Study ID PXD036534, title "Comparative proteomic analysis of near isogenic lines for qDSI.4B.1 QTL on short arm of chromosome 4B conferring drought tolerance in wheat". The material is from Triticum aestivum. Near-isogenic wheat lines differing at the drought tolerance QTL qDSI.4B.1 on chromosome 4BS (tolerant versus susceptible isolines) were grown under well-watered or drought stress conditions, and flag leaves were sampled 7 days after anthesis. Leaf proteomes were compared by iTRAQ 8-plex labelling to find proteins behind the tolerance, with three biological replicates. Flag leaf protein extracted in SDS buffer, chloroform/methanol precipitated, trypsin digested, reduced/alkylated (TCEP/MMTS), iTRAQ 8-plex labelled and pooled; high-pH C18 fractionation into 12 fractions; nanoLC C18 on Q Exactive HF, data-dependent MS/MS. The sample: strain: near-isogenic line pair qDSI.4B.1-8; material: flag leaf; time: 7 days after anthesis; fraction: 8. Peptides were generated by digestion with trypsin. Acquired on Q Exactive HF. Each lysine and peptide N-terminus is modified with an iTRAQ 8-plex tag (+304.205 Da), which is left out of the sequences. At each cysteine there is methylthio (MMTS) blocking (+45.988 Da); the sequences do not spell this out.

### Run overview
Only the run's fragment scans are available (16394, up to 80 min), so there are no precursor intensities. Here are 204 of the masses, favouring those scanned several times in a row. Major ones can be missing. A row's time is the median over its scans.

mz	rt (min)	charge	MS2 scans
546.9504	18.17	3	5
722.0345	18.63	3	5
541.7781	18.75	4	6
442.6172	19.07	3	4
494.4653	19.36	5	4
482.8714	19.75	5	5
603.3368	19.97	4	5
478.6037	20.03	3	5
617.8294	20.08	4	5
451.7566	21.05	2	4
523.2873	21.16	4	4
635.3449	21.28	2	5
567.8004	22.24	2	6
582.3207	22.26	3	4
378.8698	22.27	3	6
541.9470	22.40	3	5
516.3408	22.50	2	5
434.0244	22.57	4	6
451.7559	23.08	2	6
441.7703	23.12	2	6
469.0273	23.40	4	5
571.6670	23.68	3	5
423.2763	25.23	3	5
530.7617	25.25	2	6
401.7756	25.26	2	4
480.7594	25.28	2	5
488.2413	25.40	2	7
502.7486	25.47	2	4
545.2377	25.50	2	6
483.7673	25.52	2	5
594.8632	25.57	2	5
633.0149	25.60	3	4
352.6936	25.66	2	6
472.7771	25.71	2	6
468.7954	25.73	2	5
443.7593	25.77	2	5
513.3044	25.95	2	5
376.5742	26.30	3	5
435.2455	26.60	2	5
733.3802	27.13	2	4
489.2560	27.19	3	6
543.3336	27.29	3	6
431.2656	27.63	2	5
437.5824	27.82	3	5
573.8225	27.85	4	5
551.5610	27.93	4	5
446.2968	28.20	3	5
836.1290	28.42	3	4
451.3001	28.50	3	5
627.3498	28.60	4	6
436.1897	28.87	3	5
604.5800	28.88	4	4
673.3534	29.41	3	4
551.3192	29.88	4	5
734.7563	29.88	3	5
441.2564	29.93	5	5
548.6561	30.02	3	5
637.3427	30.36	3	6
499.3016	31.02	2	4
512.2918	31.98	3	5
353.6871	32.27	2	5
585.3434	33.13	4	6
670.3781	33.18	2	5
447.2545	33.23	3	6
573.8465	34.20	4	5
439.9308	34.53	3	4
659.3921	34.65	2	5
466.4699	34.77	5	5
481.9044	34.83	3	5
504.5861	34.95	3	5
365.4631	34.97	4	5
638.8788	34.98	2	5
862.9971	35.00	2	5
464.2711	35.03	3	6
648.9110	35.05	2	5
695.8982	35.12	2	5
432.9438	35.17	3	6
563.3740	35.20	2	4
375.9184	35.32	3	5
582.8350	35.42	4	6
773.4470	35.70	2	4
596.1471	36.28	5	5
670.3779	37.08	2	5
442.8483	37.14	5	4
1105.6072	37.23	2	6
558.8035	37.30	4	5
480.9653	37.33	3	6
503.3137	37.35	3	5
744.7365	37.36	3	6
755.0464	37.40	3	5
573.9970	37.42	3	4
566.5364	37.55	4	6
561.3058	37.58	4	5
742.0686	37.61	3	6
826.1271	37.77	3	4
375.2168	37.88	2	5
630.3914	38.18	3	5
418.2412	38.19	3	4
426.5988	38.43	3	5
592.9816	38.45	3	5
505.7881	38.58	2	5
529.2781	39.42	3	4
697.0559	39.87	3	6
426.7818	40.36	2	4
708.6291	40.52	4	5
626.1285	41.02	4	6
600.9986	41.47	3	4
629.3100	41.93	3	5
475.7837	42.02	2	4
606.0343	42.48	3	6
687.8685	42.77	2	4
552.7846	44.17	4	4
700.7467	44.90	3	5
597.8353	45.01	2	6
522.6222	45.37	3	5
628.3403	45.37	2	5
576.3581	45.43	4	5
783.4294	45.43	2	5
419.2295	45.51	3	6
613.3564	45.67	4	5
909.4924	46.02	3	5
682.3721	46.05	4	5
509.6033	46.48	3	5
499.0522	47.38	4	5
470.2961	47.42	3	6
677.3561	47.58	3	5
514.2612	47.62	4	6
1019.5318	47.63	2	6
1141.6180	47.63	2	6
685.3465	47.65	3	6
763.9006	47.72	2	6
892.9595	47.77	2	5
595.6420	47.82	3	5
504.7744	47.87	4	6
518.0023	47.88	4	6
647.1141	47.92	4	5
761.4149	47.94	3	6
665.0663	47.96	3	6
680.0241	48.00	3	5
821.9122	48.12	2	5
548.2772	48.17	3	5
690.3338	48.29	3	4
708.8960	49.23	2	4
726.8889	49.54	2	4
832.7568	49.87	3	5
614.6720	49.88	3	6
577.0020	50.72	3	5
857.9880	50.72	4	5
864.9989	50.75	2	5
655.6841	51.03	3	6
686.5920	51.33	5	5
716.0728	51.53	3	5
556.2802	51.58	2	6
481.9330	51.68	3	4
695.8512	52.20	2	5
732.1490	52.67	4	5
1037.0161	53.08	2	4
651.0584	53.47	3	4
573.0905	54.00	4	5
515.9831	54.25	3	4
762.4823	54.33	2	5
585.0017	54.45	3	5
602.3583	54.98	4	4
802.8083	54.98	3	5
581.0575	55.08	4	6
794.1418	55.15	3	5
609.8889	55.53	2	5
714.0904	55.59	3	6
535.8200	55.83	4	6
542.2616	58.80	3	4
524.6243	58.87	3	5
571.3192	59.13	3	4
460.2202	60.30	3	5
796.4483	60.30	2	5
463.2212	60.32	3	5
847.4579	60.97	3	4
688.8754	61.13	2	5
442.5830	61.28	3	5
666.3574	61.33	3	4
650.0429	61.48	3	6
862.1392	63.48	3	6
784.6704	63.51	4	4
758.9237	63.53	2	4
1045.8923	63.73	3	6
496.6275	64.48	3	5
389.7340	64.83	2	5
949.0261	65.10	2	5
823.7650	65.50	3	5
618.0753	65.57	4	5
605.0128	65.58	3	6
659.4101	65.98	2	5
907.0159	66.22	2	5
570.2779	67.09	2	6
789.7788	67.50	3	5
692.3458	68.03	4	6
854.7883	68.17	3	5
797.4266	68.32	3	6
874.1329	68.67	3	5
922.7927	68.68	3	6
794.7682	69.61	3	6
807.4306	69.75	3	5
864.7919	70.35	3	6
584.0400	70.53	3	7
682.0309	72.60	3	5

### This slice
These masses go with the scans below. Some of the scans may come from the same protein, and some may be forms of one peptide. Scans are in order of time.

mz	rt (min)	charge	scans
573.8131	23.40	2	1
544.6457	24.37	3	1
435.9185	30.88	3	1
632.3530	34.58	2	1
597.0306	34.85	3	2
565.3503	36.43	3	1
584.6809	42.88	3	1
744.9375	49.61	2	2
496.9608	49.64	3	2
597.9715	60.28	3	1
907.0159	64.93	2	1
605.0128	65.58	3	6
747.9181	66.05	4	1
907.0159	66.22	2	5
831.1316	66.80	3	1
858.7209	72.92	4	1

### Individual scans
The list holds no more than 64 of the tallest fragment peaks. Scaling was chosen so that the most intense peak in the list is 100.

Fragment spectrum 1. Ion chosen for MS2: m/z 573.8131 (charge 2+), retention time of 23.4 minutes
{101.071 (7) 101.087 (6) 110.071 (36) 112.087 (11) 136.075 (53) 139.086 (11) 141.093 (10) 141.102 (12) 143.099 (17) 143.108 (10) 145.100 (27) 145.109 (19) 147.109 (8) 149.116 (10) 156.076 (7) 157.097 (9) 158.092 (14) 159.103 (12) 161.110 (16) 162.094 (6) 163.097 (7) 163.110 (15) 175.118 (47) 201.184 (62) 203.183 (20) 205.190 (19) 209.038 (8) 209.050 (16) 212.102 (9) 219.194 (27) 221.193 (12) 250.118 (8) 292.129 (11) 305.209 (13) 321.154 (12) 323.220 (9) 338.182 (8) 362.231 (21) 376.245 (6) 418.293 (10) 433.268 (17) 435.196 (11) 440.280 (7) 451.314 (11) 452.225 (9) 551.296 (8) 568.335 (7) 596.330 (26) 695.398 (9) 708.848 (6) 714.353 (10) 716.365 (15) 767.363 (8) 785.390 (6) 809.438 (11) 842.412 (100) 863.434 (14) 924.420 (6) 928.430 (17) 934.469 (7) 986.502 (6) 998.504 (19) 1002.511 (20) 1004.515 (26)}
Peak annotations: [(112.087, "imm(R-NH3)"), (136.075, "imm(Y)"), (158.092, "y1-NH3"), (175.118, "y1"), (305.209, "intact tag"), (321.154, "y2-NH3"), (338.182, "y2"), (362.231, "b1"), (433.268, "b2"), (435.196, "y3-NH3"), (452.225, "y3"), (551.296, "y4"), (568.335, "a3"), (596.330, "b3"), (695.398, "b4"), (714.353, "y5"), (785.390, "y6"), (809.438, "b5")]
Assignment: GAYVNYR (confident)
Protein: FAD-binding PCMH-type domain-containing protein (CAMPLR22A2D_LOCUS434, A0A7H4LB55)

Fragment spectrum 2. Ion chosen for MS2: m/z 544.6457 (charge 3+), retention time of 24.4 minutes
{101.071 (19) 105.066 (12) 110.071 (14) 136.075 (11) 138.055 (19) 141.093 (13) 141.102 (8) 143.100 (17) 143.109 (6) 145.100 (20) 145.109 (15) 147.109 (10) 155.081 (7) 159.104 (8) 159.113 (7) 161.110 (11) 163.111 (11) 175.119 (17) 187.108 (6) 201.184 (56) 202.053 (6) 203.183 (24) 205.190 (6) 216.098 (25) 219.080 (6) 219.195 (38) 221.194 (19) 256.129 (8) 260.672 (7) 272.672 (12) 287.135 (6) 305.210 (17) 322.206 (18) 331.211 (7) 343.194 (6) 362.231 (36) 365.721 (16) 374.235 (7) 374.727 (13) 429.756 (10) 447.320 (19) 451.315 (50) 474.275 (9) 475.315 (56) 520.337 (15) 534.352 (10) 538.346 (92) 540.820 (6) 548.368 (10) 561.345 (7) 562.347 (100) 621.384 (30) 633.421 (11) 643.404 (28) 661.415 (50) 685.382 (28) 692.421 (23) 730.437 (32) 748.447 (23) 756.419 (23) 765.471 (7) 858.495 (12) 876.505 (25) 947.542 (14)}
Peak annotations: [(101.071, "imm(Q)"), (159.113, "int SV-CO"), (187.108, "int SV"), (216.098, "int SQ"), (219.080, "int AM(ox)"), (260.672, "y2-H2O^2"), (287.135, "int SQA"), (305.210, "intact tag"), (343.194, "y3^2"), (362.231, "b1"), (447.320, "a2"), (451.315, "y1"), (475.315, "b2"), (520.337, "y2-H2O"), (534.352, "a3"), (538.346, "y2"), (562.347, "b3"), (621.384, "y3-CH4SO"), (633.421, "a4"), (643.404, "b4-H2O"), (661.415, "b4"), (685.382, "y3"), (692.421, "y4-CH4SO"), (730.437, "b5-H2O"), (748.447, "b5"), (756.419, "y4"), (858.495, "b6-H2O"), (876.505, "b6"), (947.542, "b7")]
Assignment: GLSVSQAM(ox)SK (confident)
Protein: Tryptophan synthase (LOC123064487, A0A9R1FEB8)

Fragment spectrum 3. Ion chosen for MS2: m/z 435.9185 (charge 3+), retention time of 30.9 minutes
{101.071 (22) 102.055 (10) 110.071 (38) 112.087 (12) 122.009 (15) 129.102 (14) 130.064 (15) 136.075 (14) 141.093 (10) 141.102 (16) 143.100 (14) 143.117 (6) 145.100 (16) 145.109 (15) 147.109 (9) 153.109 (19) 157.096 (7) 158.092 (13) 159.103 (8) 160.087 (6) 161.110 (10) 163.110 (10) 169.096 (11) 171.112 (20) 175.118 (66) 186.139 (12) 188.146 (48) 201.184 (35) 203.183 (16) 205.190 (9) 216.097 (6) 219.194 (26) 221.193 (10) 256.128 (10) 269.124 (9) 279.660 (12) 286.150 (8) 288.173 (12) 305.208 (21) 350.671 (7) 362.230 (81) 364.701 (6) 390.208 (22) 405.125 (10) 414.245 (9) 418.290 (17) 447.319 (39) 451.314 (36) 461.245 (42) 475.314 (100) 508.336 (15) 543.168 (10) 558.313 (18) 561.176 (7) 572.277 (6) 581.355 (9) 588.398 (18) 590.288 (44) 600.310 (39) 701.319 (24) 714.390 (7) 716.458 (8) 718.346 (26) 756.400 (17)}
Peak annotations: [(101.071, "imm(Q)"), (102.055, "imm(E)"), (112.087, "imm(R-NH3)"), (158.092, "y1-NH3"), (175.118, "y1"), (216.097, "int SQ"), (286.150, "y2-NH3"), (350.671, "y6-H2O^2"), (362.230, "b1"), (390.208, "y3"), (447.319, "a2"), (461.245, "y4"), (475.314, "b2"), (572.277, "y5-H2O"), (588.398, "b3"), (590.288, "y5"), (701.319, "y6-NH3"), (716.458, "b4"), (718.346, "y6")]
Assignment: GLLQEASQR (confident)
Protein: protein-serine/threonine phosphatase (CFC21_082592, A0A9R1I6T2)

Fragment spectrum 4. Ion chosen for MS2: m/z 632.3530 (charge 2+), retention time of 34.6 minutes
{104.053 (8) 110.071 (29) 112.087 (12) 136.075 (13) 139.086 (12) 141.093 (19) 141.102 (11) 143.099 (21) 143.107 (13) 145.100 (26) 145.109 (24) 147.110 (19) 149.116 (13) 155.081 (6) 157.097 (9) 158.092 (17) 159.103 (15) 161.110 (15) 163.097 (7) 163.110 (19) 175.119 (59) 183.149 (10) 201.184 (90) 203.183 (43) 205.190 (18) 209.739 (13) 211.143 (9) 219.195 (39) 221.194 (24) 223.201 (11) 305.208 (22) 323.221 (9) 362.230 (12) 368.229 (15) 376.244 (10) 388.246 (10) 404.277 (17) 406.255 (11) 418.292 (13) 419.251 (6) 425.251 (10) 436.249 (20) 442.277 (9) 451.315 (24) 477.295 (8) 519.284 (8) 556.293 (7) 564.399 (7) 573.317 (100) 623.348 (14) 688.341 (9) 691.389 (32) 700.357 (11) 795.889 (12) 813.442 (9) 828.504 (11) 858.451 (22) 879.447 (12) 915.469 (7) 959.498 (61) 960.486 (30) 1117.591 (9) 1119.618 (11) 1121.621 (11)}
Peak annotations: [(104.053, "imm(M)"), (112.087, "imm(R-NH3)"), (158.092, "y1-NH3"), (175.119, "y1"), (368.229, "y3-NH3"), (406.255, "b1"), (425.251, "y4-NH3"), (442.277, "y4"), (477.295, "b2"), (556.293, "y5-NH3"), (573.317, "y5"), (623.348, "parent-H2O^2"), (688.341, "y6"), (691.389, "b4"), (858.451, "y8"), (879.447, "b6")]
Assignment: TAVDMGPLR (confident)
Protein: ATP synthase epsilon chain, chloroplastic (atpE, P69443)

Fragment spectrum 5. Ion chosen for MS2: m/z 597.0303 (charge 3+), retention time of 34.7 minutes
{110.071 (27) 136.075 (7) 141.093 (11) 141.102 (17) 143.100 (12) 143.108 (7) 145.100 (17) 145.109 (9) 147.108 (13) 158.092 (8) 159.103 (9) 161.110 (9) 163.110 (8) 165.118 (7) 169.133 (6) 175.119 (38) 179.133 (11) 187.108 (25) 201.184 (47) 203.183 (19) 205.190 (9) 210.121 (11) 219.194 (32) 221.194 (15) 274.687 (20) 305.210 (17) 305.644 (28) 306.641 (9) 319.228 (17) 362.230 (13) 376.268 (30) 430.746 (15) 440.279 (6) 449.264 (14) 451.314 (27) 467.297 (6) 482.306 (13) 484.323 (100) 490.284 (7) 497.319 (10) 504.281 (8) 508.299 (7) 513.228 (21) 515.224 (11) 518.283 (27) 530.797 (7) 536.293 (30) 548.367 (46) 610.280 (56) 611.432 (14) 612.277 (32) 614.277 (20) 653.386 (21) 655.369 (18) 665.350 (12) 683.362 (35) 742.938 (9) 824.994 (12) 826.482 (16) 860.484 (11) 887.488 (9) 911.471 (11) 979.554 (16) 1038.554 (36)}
Peak annotations: no ion series assigned
Assignment: not identified

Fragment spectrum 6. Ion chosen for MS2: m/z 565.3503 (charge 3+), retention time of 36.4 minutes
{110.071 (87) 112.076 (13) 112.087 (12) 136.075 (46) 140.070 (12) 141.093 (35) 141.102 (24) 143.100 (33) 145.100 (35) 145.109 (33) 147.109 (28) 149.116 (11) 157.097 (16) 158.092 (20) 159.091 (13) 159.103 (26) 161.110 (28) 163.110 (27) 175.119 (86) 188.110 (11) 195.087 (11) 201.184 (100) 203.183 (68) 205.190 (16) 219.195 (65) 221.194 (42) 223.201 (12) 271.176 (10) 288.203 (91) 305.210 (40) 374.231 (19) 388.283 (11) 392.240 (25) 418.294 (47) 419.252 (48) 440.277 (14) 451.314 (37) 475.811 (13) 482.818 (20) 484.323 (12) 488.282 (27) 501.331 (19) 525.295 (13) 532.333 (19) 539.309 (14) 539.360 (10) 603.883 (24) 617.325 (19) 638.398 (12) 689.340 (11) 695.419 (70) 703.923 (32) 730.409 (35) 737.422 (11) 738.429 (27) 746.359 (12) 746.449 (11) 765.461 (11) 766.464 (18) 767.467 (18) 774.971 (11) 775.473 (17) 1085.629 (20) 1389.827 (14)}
Peak annotations: [(112.087, "imm(R-NH3)"), (158.092, "y1-NH3"), (175.119, "y1"), (271.176, "y2-NH3"), (288.203, "y2"), (305.210, "intact tag"), (419.252, "b1"), (482.818, "b3^2"), (488.282, "y4"), (532.333, "b2"), (539.360, "b4^2"), (603.883, "b5^2"), (617.325, "y5"), (638.398, "y8^2"), (695.419, "b7-NH3^2"), (703.923, "b7^2"), (730.409, "y6"), (1389.827, "b7-NH3")]
Assignment: NLKLEAELR (confident)
Protein: Protein FLX-like 3 (LOC123072799, A0A9R1FTE2)

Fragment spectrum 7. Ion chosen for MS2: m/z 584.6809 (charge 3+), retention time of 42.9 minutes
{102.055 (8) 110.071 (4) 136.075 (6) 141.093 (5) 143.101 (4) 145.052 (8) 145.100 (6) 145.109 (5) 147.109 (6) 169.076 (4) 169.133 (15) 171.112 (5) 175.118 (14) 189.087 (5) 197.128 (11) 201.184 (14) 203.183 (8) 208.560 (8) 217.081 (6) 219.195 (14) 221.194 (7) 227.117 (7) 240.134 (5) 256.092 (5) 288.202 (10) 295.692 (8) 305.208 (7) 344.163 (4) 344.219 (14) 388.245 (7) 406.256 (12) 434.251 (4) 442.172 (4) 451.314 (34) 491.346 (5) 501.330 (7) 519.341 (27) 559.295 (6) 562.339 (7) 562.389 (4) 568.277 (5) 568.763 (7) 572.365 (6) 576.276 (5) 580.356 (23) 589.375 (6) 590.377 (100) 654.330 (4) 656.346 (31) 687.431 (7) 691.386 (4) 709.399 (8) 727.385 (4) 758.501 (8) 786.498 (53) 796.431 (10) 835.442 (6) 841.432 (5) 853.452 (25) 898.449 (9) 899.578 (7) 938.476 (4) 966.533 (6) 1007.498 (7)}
Peak annotations: [(102.055, "imm(E)"), (169.133, "int PV-CO"), (171.112, "int LG"), (189.087, "int SE-CO"), (197.128, "int PV"), (217.081, "int SE"), (305.208, "intact tag"), (406.256, "b1"), (451.314, "y1"), (491.346, "a2"), (501.330, "b2-H2O"), (519.341, "b2"), (572.365, "b3-H2O"), (580.356, "y2"), (590.377, "b3"), (687.431, "b4"), (691.386, "y3-H2O"), (709.399, "y3"), (758.501, "a5"), (786.498, "b5"), (796.431, "y4"), (835.442, "y5-H2O"), (853.452, "y5"), (899.578, "b6"), (966.533, "y6")]
Assignment: TLAPVLGSEEK (confident)
Protein: Inhibitor I9 domain-containing protein (A0A3B5Y350)

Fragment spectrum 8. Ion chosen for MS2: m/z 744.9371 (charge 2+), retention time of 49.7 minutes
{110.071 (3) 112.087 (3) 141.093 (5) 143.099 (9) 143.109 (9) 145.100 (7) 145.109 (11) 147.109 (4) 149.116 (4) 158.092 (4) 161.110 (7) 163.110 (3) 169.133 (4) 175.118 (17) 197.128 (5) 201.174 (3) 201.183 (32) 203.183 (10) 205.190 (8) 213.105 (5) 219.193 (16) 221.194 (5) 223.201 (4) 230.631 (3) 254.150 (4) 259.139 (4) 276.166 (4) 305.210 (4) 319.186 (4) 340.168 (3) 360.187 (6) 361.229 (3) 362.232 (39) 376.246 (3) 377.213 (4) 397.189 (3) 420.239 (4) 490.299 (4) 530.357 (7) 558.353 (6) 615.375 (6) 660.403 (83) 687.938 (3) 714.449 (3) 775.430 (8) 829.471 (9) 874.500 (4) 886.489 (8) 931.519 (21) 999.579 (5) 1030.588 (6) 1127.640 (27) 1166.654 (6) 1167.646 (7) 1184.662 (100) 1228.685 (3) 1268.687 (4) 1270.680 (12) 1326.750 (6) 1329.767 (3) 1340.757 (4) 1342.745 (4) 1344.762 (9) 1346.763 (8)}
Peak annotations: [(112.087, "imm(R-NH3)"), (158.092, "y1-NH3"), (169.133, "int PV-CO"), (175.118, "y1"), (197.128, "int PV"), (254.150, "int PVG"), (259.139, "y2-NH3"), (276.166, "y2"), (305.210, "intact tag"), (360.187, "y3-NH3"), (362.232, "b1"), (377.213, "y3"), (490.299, "y4"), (530.357, "a3"), (558.353, "b3"), (615.375, "b4"), (660.403, "y6"), (714.449, "b5"), (775.430, "y7"), (829.471, "b6"), (874.500, "y8"), (886.489, "b7"), (931.519, "y9"), (999.579, "b8"), (1030.588, "y10"), (1127.640, "y11")]
Assignment: GPVGVDGLLTTR (confident)
Protein: Delta-1-pyrroline-5-carboxylate synthase (LOC123062592, A0A3B6ENH3)

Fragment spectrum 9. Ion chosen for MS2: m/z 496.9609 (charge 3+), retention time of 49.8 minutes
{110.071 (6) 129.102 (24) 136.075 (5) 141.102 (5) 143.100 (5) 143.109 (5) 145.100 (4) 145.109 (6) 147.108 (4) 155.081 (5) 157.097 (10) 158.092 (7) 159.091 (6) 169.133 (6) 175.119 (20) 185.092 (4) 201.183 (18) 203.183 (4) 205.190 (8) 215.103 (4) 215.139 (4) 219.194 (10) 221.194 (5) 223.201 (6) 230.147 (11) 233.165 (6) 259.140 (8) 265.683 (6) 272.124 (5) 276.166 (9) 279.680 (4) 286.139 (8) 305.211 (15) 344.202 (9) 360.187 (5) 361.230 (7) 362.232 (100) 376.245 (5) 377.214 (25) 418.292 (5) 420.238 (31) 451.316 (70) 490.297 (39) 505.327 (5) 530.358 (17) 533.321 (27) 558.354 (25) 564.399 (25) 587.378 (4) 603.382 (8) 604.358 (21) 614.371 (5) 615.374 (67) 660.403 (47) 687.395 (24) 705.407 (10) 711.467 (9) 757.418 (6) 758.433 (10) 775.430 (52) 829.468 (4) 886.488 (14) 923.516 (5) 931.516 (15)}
The same neutral mass as scan 8, in a different charge state and at about the same time. Recurring here: scan 8's b7, y1, y2, y3, y4, y6, y7 and y9.
Peak annotations: [(129.102, "int VG-CO"), (157.097, "int VG"), (158.092, "y1-NH3"), (175.119, "y1"), (215.103, "int VD"), (215.139, "int LT"), (259.140, "y2-NH3"), (272.124, "int GVD"), (276.166, "y2"), (286.139, "int DGL"), (305.211, "intact tag"), (344.202, "y10^3"), (360.187, "y3-NH3"), (362.232, "b1"), (377.214, "y3"), (490.297, "y4"), (530.358, "a3"), (558.354, "b3"), (587.378, "a4"), (603.382, "y5"), (615.374, "b4"), (660.403, "y6"), (757.418, "y7-H2O"), (775.430, "y7"), (829.468, "b6"), (886.488, "b7"), (931.516, "y9")]
Assignment: GPVGVDGLLTTR (confident)
Protein: Delta-1-pyrroline-5-carboxylate synthase (LOC123062592, A0A3B6ENH3)

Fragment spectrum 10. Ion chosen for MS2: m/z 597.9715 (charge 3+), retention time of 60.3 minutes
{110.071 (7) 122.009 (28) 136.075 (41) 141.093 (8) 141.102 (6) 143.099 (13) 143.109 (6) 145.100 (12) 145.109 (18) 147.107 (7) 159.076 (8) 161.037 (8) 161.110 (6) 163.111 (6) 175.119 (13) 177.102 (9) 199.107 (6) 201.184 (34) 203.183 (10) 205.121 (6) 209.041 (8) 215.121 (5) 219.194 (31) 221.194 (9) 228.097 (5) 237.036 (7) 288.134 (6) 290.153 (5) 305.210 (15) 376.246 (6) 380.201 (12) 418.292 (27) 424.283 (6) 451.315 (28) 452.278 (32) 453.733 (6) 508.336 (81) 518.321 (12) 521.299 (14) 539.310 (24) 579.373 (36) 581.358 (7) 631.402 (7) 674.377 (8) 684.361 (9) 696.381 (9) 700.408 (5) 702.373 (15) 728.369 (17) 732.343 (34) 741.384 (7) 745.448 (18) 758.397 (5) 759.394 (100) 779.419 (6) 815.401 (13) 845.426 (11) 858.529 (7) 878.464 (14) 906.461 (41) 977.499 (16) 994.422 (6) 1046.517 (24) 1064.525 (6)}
Peak annotations: [(136.075, "imm(Y)"), (159.076, "int AS"), (209.041, "int SC-CO"), (237.036, "int SC"), (305.210, "intact tag"), (424.283, "a1"), (451.315, "y1"), (452.278, "b1"), (508.336, "y2"), (521.299, "b2-H2O"), (539.310, "b2"), (579.373, "y3"), (674.377, "a3"), (684.361, "b3-H2O"), (702.373, "b3"), (728.369, "y4"), (741.384, "b4-H2O"), (759.394, "b4"), (815.401, "y5"), (878.464, "a5"), (906.461, "b5"), (977.499, "b6"), (1046.517, "b7-H2O"), (1064.525, "b7")]
Assignment: FSYGFASCAGK (confident)
Protein: protein-serine/threonine phosphatase (CFC21_082592, A0A9R1I6T2)

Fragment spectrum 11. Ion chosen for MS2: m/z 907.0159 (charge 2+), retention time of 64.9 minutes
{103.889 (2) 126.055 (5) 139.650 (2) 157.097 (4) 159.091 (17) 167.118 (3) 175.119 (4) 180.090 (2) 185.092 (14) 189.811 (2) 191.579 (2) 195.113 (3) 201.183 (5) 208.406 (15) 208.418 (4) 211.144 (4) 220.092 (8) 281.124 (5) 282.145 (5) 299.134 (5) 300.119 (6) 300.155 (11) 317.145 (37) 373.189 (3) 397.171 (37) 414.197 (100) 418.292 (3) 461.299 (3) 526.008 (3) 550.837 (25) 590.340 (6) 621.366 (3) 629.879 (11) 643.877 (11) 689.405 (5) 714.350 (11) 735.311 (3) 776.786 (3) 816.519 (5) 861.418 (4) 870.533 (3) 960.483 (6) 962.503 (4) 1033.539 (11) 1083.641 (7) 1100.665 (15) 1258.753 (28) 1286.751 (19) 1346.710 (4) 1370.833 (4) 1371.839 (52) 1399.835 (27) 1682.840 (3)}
Peak annotations: [(157.097, "int PS-CO"), (159.091, "imm(W)"), (167.118, "int PP-CO"), (185.092, "int PS"), (195.113, "int PP"), (211.144, "int IP"), (220.092, "y2"), (282.145, "int PPS"), (299.134, "y3-H2O"), (300.119, "y3-NH3"), (300.155, "int EAV"), (317.145, "y3"), (397.171, "y4-NH3"), (414.197, "y4"), (418.292, "b1"), (550.837, "b7^2"), (643.877, "b8^2"), (816.519, "b4"), (870.533, "b5-NH3"), (1083.641, "b7-NH3"), (1100.665, "b7"), (1258.753, "a8"), (1286.751, "b8"), (1371.839, "a9"), (1399.835, "b9")]
Assignment: IRIEAVNWIPPSN (confident)
Protein: ATP synthase epsilon chain, chloroplastic (atpE, P69443)
Probable co-eluting peptide: GVEVTDGAIEAPNSIVFPQAENR, 3+, precursor 906.47. Ions: y1 175.119, b2 461.299, b3 590.340, y6 714.350, y7 861.418, y8 960.483, b7 962.503, b8 1033.539, b11 1346.710

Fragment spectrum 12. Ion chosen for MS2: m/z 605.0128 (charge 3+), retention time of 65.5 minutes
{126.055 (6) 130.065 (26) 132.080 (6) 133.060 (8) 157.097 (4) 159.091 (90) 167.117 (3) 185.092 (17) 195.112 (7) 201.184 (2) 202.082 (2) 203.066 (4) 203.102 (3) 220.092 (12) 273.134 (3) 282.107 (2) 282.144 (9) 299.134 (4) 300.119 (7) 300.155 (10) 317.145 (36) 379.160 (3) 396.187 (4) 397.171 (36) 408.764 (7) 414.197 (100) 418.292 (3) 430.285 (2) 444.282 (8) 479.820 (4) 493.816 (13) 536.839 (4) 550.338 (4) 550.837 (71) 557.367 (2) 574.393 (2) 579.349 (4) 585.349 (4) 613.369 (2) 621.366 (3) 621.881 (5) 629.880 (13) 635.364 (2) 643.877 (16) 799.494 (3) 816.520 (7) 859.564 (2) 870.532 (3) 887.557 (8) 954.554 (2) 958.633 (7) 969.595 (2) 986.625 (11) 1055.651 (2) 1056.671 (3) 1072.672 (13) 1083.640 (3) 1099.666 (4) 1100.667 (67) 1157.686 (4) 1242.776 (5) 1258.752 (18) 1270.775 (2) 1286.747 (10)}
The same neutral mass as scan 11, in a different charge state. Shared peaks include that scan's b4, b7, b7^2, b8, b8^2, y2, y3 and y4.
Peak annotations: [(133.060, "y1"), (157.097, "int PS-CO"), (159.091, "imm(W)"), (167.117, "int PP-CO"), (185.092, "int PS"), (195.112, "int PP"), (202.082, "y2-H2O"), (203.066, "y2-NH3"), (220.092, "y2"), (282.144, "int PPS"), (299.134, "y3-H2O"), (300.119, "y3-NH3"), (300.155, "int EAV"), (317.145, "y3"), (396.187, "y4-H2O"), (397.171, "y4-NH3"), (408.764, "b4^2"), (414.197, "y4"), (418.292, "b1"), (444.282, "b5^2"), (493.816, "b6^2"), (550.837, "b7^2"), (557.367, "b2-NH3"), (574.393, "b2"), (635.364, "b8-NH3^2"), (643.877, "b8^2"), (799.494, "b4-NH3"), (816.520, "b4"), (859.564, "a5"), (870.532, "b5-NH3"), (887.557, "b5"), (958.633, "a6"), (969.595, "b6-NH3"), (986.625, "b6"), (1072.672, "a7"), (1083.640, "b7-NH3"), (1100.667, "b7"), (1258.752, "a8"), (1286.747, "b8")]
Assignment: IRIEAVNWIPPSN (confident)
Protein: ATP synthase epsilon chain, chloroplastic (atpE, P69443)

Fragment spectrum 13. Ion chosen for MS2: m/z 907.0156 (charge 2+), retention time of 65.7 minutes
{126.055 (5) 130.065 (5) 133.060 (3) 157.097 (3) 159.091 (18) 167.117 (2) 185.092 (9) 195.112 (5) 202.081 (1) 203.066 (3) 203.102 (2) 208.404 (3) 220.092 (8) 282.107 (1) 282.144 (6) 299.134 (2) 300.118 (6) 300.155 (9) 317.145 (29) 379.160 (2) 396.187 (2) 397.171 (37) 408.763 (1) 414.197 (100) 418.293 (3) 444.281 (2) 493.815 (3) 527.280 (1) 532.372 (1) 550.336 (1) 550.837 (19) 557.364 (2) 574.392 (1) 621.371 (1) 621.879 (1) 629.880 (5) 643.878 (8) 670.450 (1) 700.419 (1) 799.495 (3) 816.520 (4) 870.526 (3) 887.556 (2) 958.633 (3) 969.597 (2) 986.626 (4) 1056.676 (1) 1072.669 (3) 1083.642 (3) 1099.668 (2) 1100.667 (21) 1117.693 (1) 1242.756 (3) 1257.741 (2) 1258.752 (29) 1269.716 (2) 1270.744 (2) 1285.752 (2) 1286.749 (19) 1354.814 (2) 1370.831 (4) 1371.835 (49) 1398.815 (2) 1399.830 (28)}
The same neutral mass as scan 12, at another charge and at about the same time. Shared peaks include scan 12's b7, b7^2, b8, b8^2, y1, y2, y3 and y4.
Peak annotations: [(133.060, "y1"), (157.097, "int PS-CO"), (159.091, "imm(W)"), (167.117, "int PP-CO"), (185.092, "int PS"), (195.112, "int PP"), (202.081, "y2-H2O"), (203.066, "y2-NH3"), (220.092, "y2"), (282.144, "int PPS"), (299.134, "y3-H2O"), (300.118, "y3-NH3"), (300.155, "int EAV"), (317.145, "y3"), (396.187, "y4-H2O"), (397.171, "y4-NH3"), (414.197, "y4"), (418.293, "b1"), (493.815, "b6^2"), (527.280, "y5"), (550.837, "b7^2"), (557.364, "b2-NH3"), (574.392, "b2"), (643.878, "b8^2"), (670.450, "b3-NH3"), (700.419, "b9^2"), (799.495, "b4-NH3"), (816.520, "b4"), (870.526, "b5-NH3"), (887.556, "b5"), (958.633, "a6"), (969.597, "b6-NH3"), (986.626, "b6"), (1072.669, "a7"), (1083.642, "b7-NH3"), (1100.667, "b7"), (1258.752, "a8"), (1269.716, "b8-NH3"), (1286.749, "b8"), (1371.835, "a9"), (1399.830, "b9")]
Assignment: IRIEAVNWIPPSN (confident)
Protein: ATP synthase epsilon chain, chloroplastic (atpE, P69443)

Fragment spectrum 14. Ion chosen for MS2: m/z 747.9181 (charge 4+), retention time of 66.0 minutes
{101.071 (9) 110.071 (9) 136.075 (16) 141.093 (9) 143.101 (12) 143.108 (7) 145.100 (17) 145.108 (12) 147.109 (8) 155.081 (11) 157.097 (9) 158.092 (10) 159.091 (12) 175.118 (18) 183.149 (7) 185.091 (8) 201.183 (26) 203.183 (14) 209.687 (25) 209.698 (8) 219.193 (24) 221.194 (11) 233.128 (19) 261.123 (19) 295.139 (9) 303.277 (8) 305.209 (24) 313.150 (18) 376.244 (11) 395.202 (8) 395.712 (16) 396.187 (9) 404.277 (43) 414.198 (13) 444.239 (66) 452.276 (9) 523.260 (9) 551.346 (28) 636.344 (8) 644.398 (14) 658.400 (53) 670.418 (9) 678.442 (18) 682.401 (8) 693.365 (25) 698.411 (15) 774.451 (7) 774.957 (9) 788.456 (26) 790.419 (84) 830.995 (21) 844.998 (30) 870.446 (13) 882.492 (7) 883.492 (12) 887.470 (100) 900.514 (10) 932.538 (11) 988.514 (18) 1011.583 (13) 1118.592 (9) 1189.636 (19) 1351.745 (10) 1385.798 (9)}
Peak annotations: [(101.071, "imm(Q)"), (136.075, "imm(Y)"), (155.081, "int PG"), (157.097, "int PS-CO"), (158.092, "y1-NH3"), (175.118, "y1"), (185.091, "int PS"), (233.128, "int PY-CO"), (261.123, "int PY"), (295.139, "int PSQ-H2O"), (305.209, "intact tag"), (313.150, "int PSQ"), (395.202, "y3"), (395.712, "y7^2"), (404.277, "b1"), (414.198, "int PSQT"), (444.239, "y8^2"), (523.260, "y4"), (551.346, "b2"), (636.344, "y5"), (644.398, "int NKP"), (658.400, "b6^2"), (670.418, "a3"), (693.365, "y6"), (698.411, "b3"), (788.456, "b8^2"), (790.419, "y7"), (844.998, "b9^2"), (870.446, "y8-NH3"), (883.492, "b5"), (887.470, "y8"), (988.514, "y9")]
Assignment: VFFANKPYLPSQTPPGLQGYR (confident)
Protein: Lipoxygenase (LOC123169172, A0A3B6TDP1)

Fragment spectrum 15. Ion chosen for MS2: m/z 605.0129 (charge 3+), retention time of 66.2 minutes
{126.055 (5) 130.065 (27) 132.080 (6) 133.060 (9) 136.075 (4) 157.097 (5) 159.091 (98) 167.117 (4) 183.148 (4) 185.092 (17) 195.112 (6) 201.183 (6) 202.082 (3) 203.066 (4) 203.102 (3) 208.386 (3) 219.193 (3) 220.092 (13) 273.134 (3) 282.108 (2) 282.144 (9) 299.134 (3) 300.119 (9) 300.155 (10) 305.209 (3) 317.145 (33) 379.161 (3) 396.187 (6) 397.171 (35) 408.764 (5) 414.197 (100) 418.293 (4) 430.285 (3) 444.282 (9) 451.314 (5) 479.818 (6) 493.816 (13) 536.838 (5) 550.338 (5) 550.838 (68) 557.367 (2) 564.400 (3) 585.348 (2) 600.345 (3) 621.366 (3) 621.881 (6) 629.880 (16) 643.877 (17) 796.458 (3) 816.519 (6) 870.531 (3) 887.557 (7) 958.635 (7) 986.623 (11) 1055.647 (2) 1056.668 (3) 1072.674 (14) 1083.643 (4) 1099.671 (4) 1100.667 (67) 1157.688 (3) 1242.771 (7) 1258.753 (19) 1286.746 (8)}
The same neutral mass as scan 13, in a different charge state. The peaks in common include scan 13's b7, b7^2, b8, b8^2, y1, y2, y3 and y4.
Peak annotations: [(133.060, "y1"), (157.097, "int PS-CO"), (159.091, "imm(W)"), (167.117, "int PP-CO"), (185.092, "int PS"), (195.112, "int PP"), (202.082, "y2-H2O"), (203.066, "y2-NH3"), (220.092, "y2"), (282.144, "int PPS"), (299.134, "y3-H2O"), (300.119, "y3-NH3"), (300.155, "int EAV"), (305.209, "intact tag"), (317.145, "y3"), (396.187, "y4-H2O"), (397.171, "y4-NH3"), (408.764, "b4^2"), (414.197, "y4"), (418.293, "b1"), (444.282, "b5^2"), (493.816, "b6^2"), (550.838, "b7^2"), (557.367, "b2-NH3"), (643.877, "b8^2"), (816.519, "b4"), (870.531, "b5-NH3"), (887.557, "b5"), (958.635, "a6"), (986.623, "b6"), (1072.674, "a7"), (1083.643, "b7-NH3"), (1100.667, "b7"), (1258.753, "a8"), (1286.746, "b8")]
Assignment: IRIEAVNWIPPSN (confident)
Protein: ATP synthase epsilon chain, chloroplastic (atpE, P69443)

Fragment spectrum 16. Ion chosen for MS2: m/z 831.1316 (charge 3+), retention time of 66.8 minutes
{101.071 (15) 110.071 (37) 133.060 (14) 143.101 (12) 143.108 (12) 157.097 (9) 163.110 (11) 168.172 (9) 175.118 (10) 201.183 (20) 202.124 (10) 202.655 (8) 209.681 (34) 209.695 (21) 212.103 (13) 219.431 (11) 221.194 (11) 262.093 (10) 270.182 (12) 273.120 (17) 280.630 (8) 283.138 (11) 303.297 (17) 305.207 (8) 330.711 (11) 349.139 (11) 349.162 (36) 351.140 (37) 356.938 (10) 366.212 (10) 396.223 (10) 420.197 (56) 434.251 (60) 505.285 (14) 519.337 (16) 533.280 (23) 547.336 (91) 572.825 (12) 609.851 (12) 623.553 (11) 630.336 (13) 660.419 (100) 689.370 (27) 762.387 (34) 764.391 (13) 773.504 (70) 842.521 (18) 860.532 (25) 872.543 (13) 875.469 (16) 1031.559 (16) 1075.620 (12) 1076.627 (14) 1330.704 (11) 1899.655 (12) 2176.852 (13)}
Peak annotations: [(101.071, "imm(Q)"), (110.071, "imm(H)"), (133.060, "y1"), (157.097, "int GV"), (212.103, "int PN"), (270.182, "int IGV"), (273.120, "int SGQ"), (349.162, "int PNH"), (396.223, "y4-H2O"), (420.197, "int PNHA"), (434.251, "b1"), (519.337, "a2"), (547.336, "b2"), (572.825, "y11^2"), (630.336, "int PNHAPI"), (660.419, "b3"), (762.387, "y7"), (773.504, "b4"), (842.521, "b5-H2O"), (860.532, "b5"), (875.469, "y8"), (1031.559, "y10"), (1075.620, "b7"), (1076.627, "b7+i"), (1330.704, "b10-NH3")]
Assignment: EIILSTNSGQIGVLPNHAPIN (confident)
Protein: ATP synthase epsilon chain, chloroplastic (atpE, P69443)

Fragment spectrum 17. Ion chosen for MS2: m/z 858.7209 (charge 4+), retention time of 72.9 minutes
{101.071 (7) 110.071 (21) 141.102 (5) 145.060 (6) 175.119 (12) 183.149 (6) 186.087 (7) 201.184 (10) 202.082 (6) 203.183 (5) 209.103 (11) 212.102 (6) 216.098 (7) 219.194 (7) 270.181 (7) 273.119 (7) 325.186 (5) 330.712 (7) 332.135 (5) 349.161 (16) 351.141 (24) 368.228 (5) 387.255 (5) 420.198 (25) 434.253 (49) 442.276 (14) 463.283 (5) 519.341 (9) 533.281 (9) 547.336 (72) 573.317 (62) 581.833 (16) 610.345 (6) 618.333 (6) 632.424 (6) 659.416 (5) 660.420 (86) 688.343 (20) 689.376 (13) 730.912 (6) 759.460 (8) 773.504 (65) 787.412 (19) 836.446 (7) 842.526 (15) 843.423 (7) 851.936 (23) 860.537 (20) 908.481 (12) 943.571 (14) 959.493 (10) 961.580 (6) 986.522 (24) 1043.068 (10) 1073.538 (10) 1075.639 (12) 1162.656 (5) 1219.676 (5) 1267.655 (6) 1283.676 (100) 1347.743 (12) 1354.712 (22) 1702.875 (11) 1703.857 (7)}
Compared with scan 16, this peptide measures about 940.48 Da heavier. The peaks in common include scan 16's b1, b2, b3, b4, b5 and b7. Shifted by that mass, divided by the ion's charge: scan 16's y1 to 1073.538 (y10 here), y7 to 1702.875 (y16 here), y11^2 to 1043.068 (y20^2 here).
Peak annotations: [(101.071, "imm(Q)"), (110.071, "imm(H)"), (145.060, "int SG"), (175.119, "y1"), (186.087, "int GQ"), (202.082, "int NS"), (209.103, "int HA"), (212.102, "int PN"), (216.098, "int TN"), (270.181, "int IGV"), (273.119, "int SGQ"), (325.186, "int LPN"), (349.161, "int PNH"), (368.228, "y3-NH3"), (420.198, "int PNHA"), (434.253, "b1"), (442.276, "y4"), (519.341, "a2"), (547.336, "b2"), (573.317, "y5"), (632.424, "a3"), (660.420, "b3"), (688.343, "y6"), (773.504, "b4"), (787.412, "y7"), (842.526, "b5-H2O"), (843.423, "y16-NH3^2"), (851.936, "y16^2"), (860.537, "b5"), (908.481, "y17^2"), (943.571, "b6-H2O"), (959.493, "y9"), (961.580, "b6"), (986.522, "y19^2"), (1043.068, "y20^2"), (1073.538, "y10"), (1075.639, "b7"), (1162.656, "b8"), (1219.676, "b9"), (1283.676, "y12"), (1347.743, "b10"), (1354.712, "y13"), (1702.875, "y16")]
Assignment: EIILSTNSGQIGVLPNHAPINTAVDMGPLR (confident)
Protein: ATP synthase epsilon chain, chloroplastic (atpE, P69443)

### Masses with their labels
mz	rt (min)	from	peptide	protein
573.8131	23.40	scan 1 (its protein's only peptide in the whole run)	GAYVNYR	FAD-binding PCMH-type domain-containing protein (A0A7H4LB55) (rests on one peptide)
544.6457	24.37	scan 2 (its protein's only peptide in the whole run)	GLSVSQAM(ox)SK	Tryptophan synthase (A0A9R1FEB8) (rests on one peptide)
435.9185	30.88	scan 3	GLLQEASQR	protein-serine/threonine phosphatase (A0A9R1I6T2)
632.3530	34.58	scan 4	TAVDMGPLR	atpE
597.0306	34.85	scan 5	unassigned	-
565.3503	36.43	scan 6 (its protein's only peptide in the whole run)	NLKLEAELR	Protein FLX-like 3 (A0A9R1FTE2) (rests on one peptide)
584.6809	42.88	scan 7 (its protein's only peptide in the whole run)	TLAPVLGSEEK	Inhibitor I9 domain-containing protein (A0A3B5Y350) (rests on one peptide)
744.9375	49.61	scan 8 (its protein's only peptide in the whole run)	GPVGVDGLLTTR	Delta-1-pyrroline-5-carboxylate synthase (A0A3B6ENH3) (rests on one peptide)
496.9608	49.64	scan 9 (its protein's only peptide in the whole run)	GPVGVDGLLTTR	Delta-1-pyrroline-5-carboxylate synthase (A0A3B6ENH3) (rests on one peptide)
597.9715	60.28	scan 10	FSYGFASCAGK	protein-serine/threonine phosphatase (A0A9R1I6T2)
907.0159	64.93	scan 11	IRIEAVNWIPPSN	atpE
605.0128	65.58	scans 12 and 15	IRIEAVNWIPPSN	atpE
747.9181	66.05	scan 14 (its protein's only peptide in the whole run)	VFFANKPYLPSQTPPGLQGYR	Lipoxygenase (A0A3B6TDP1) (rests on one peptide)
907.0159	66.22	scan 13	IRIEAVNWIPPSN	atpE
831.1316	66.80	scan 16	EIILSTNSGQIGVLPNHAPIN	atpE
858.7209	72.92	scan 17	EIILSTNSGQIGVLPNHAPINTAVDMGPLR	atpE

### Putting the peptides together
- Scans 3 and 10: 2 peptides of protein-serine/threonine phosphatase (CFC21_082592, A0A9R1I6T2). These scans cover residues 71-81 and 297-305 of its 348 residues.
- Scans 4, 11, 12, 13, 15, 16 and 17: 4 peptides of ATP synthase epsilon chain, chloroplastic (atpE, P69443). These scans cover residues 21-50 and 125-137 of its 137 residues.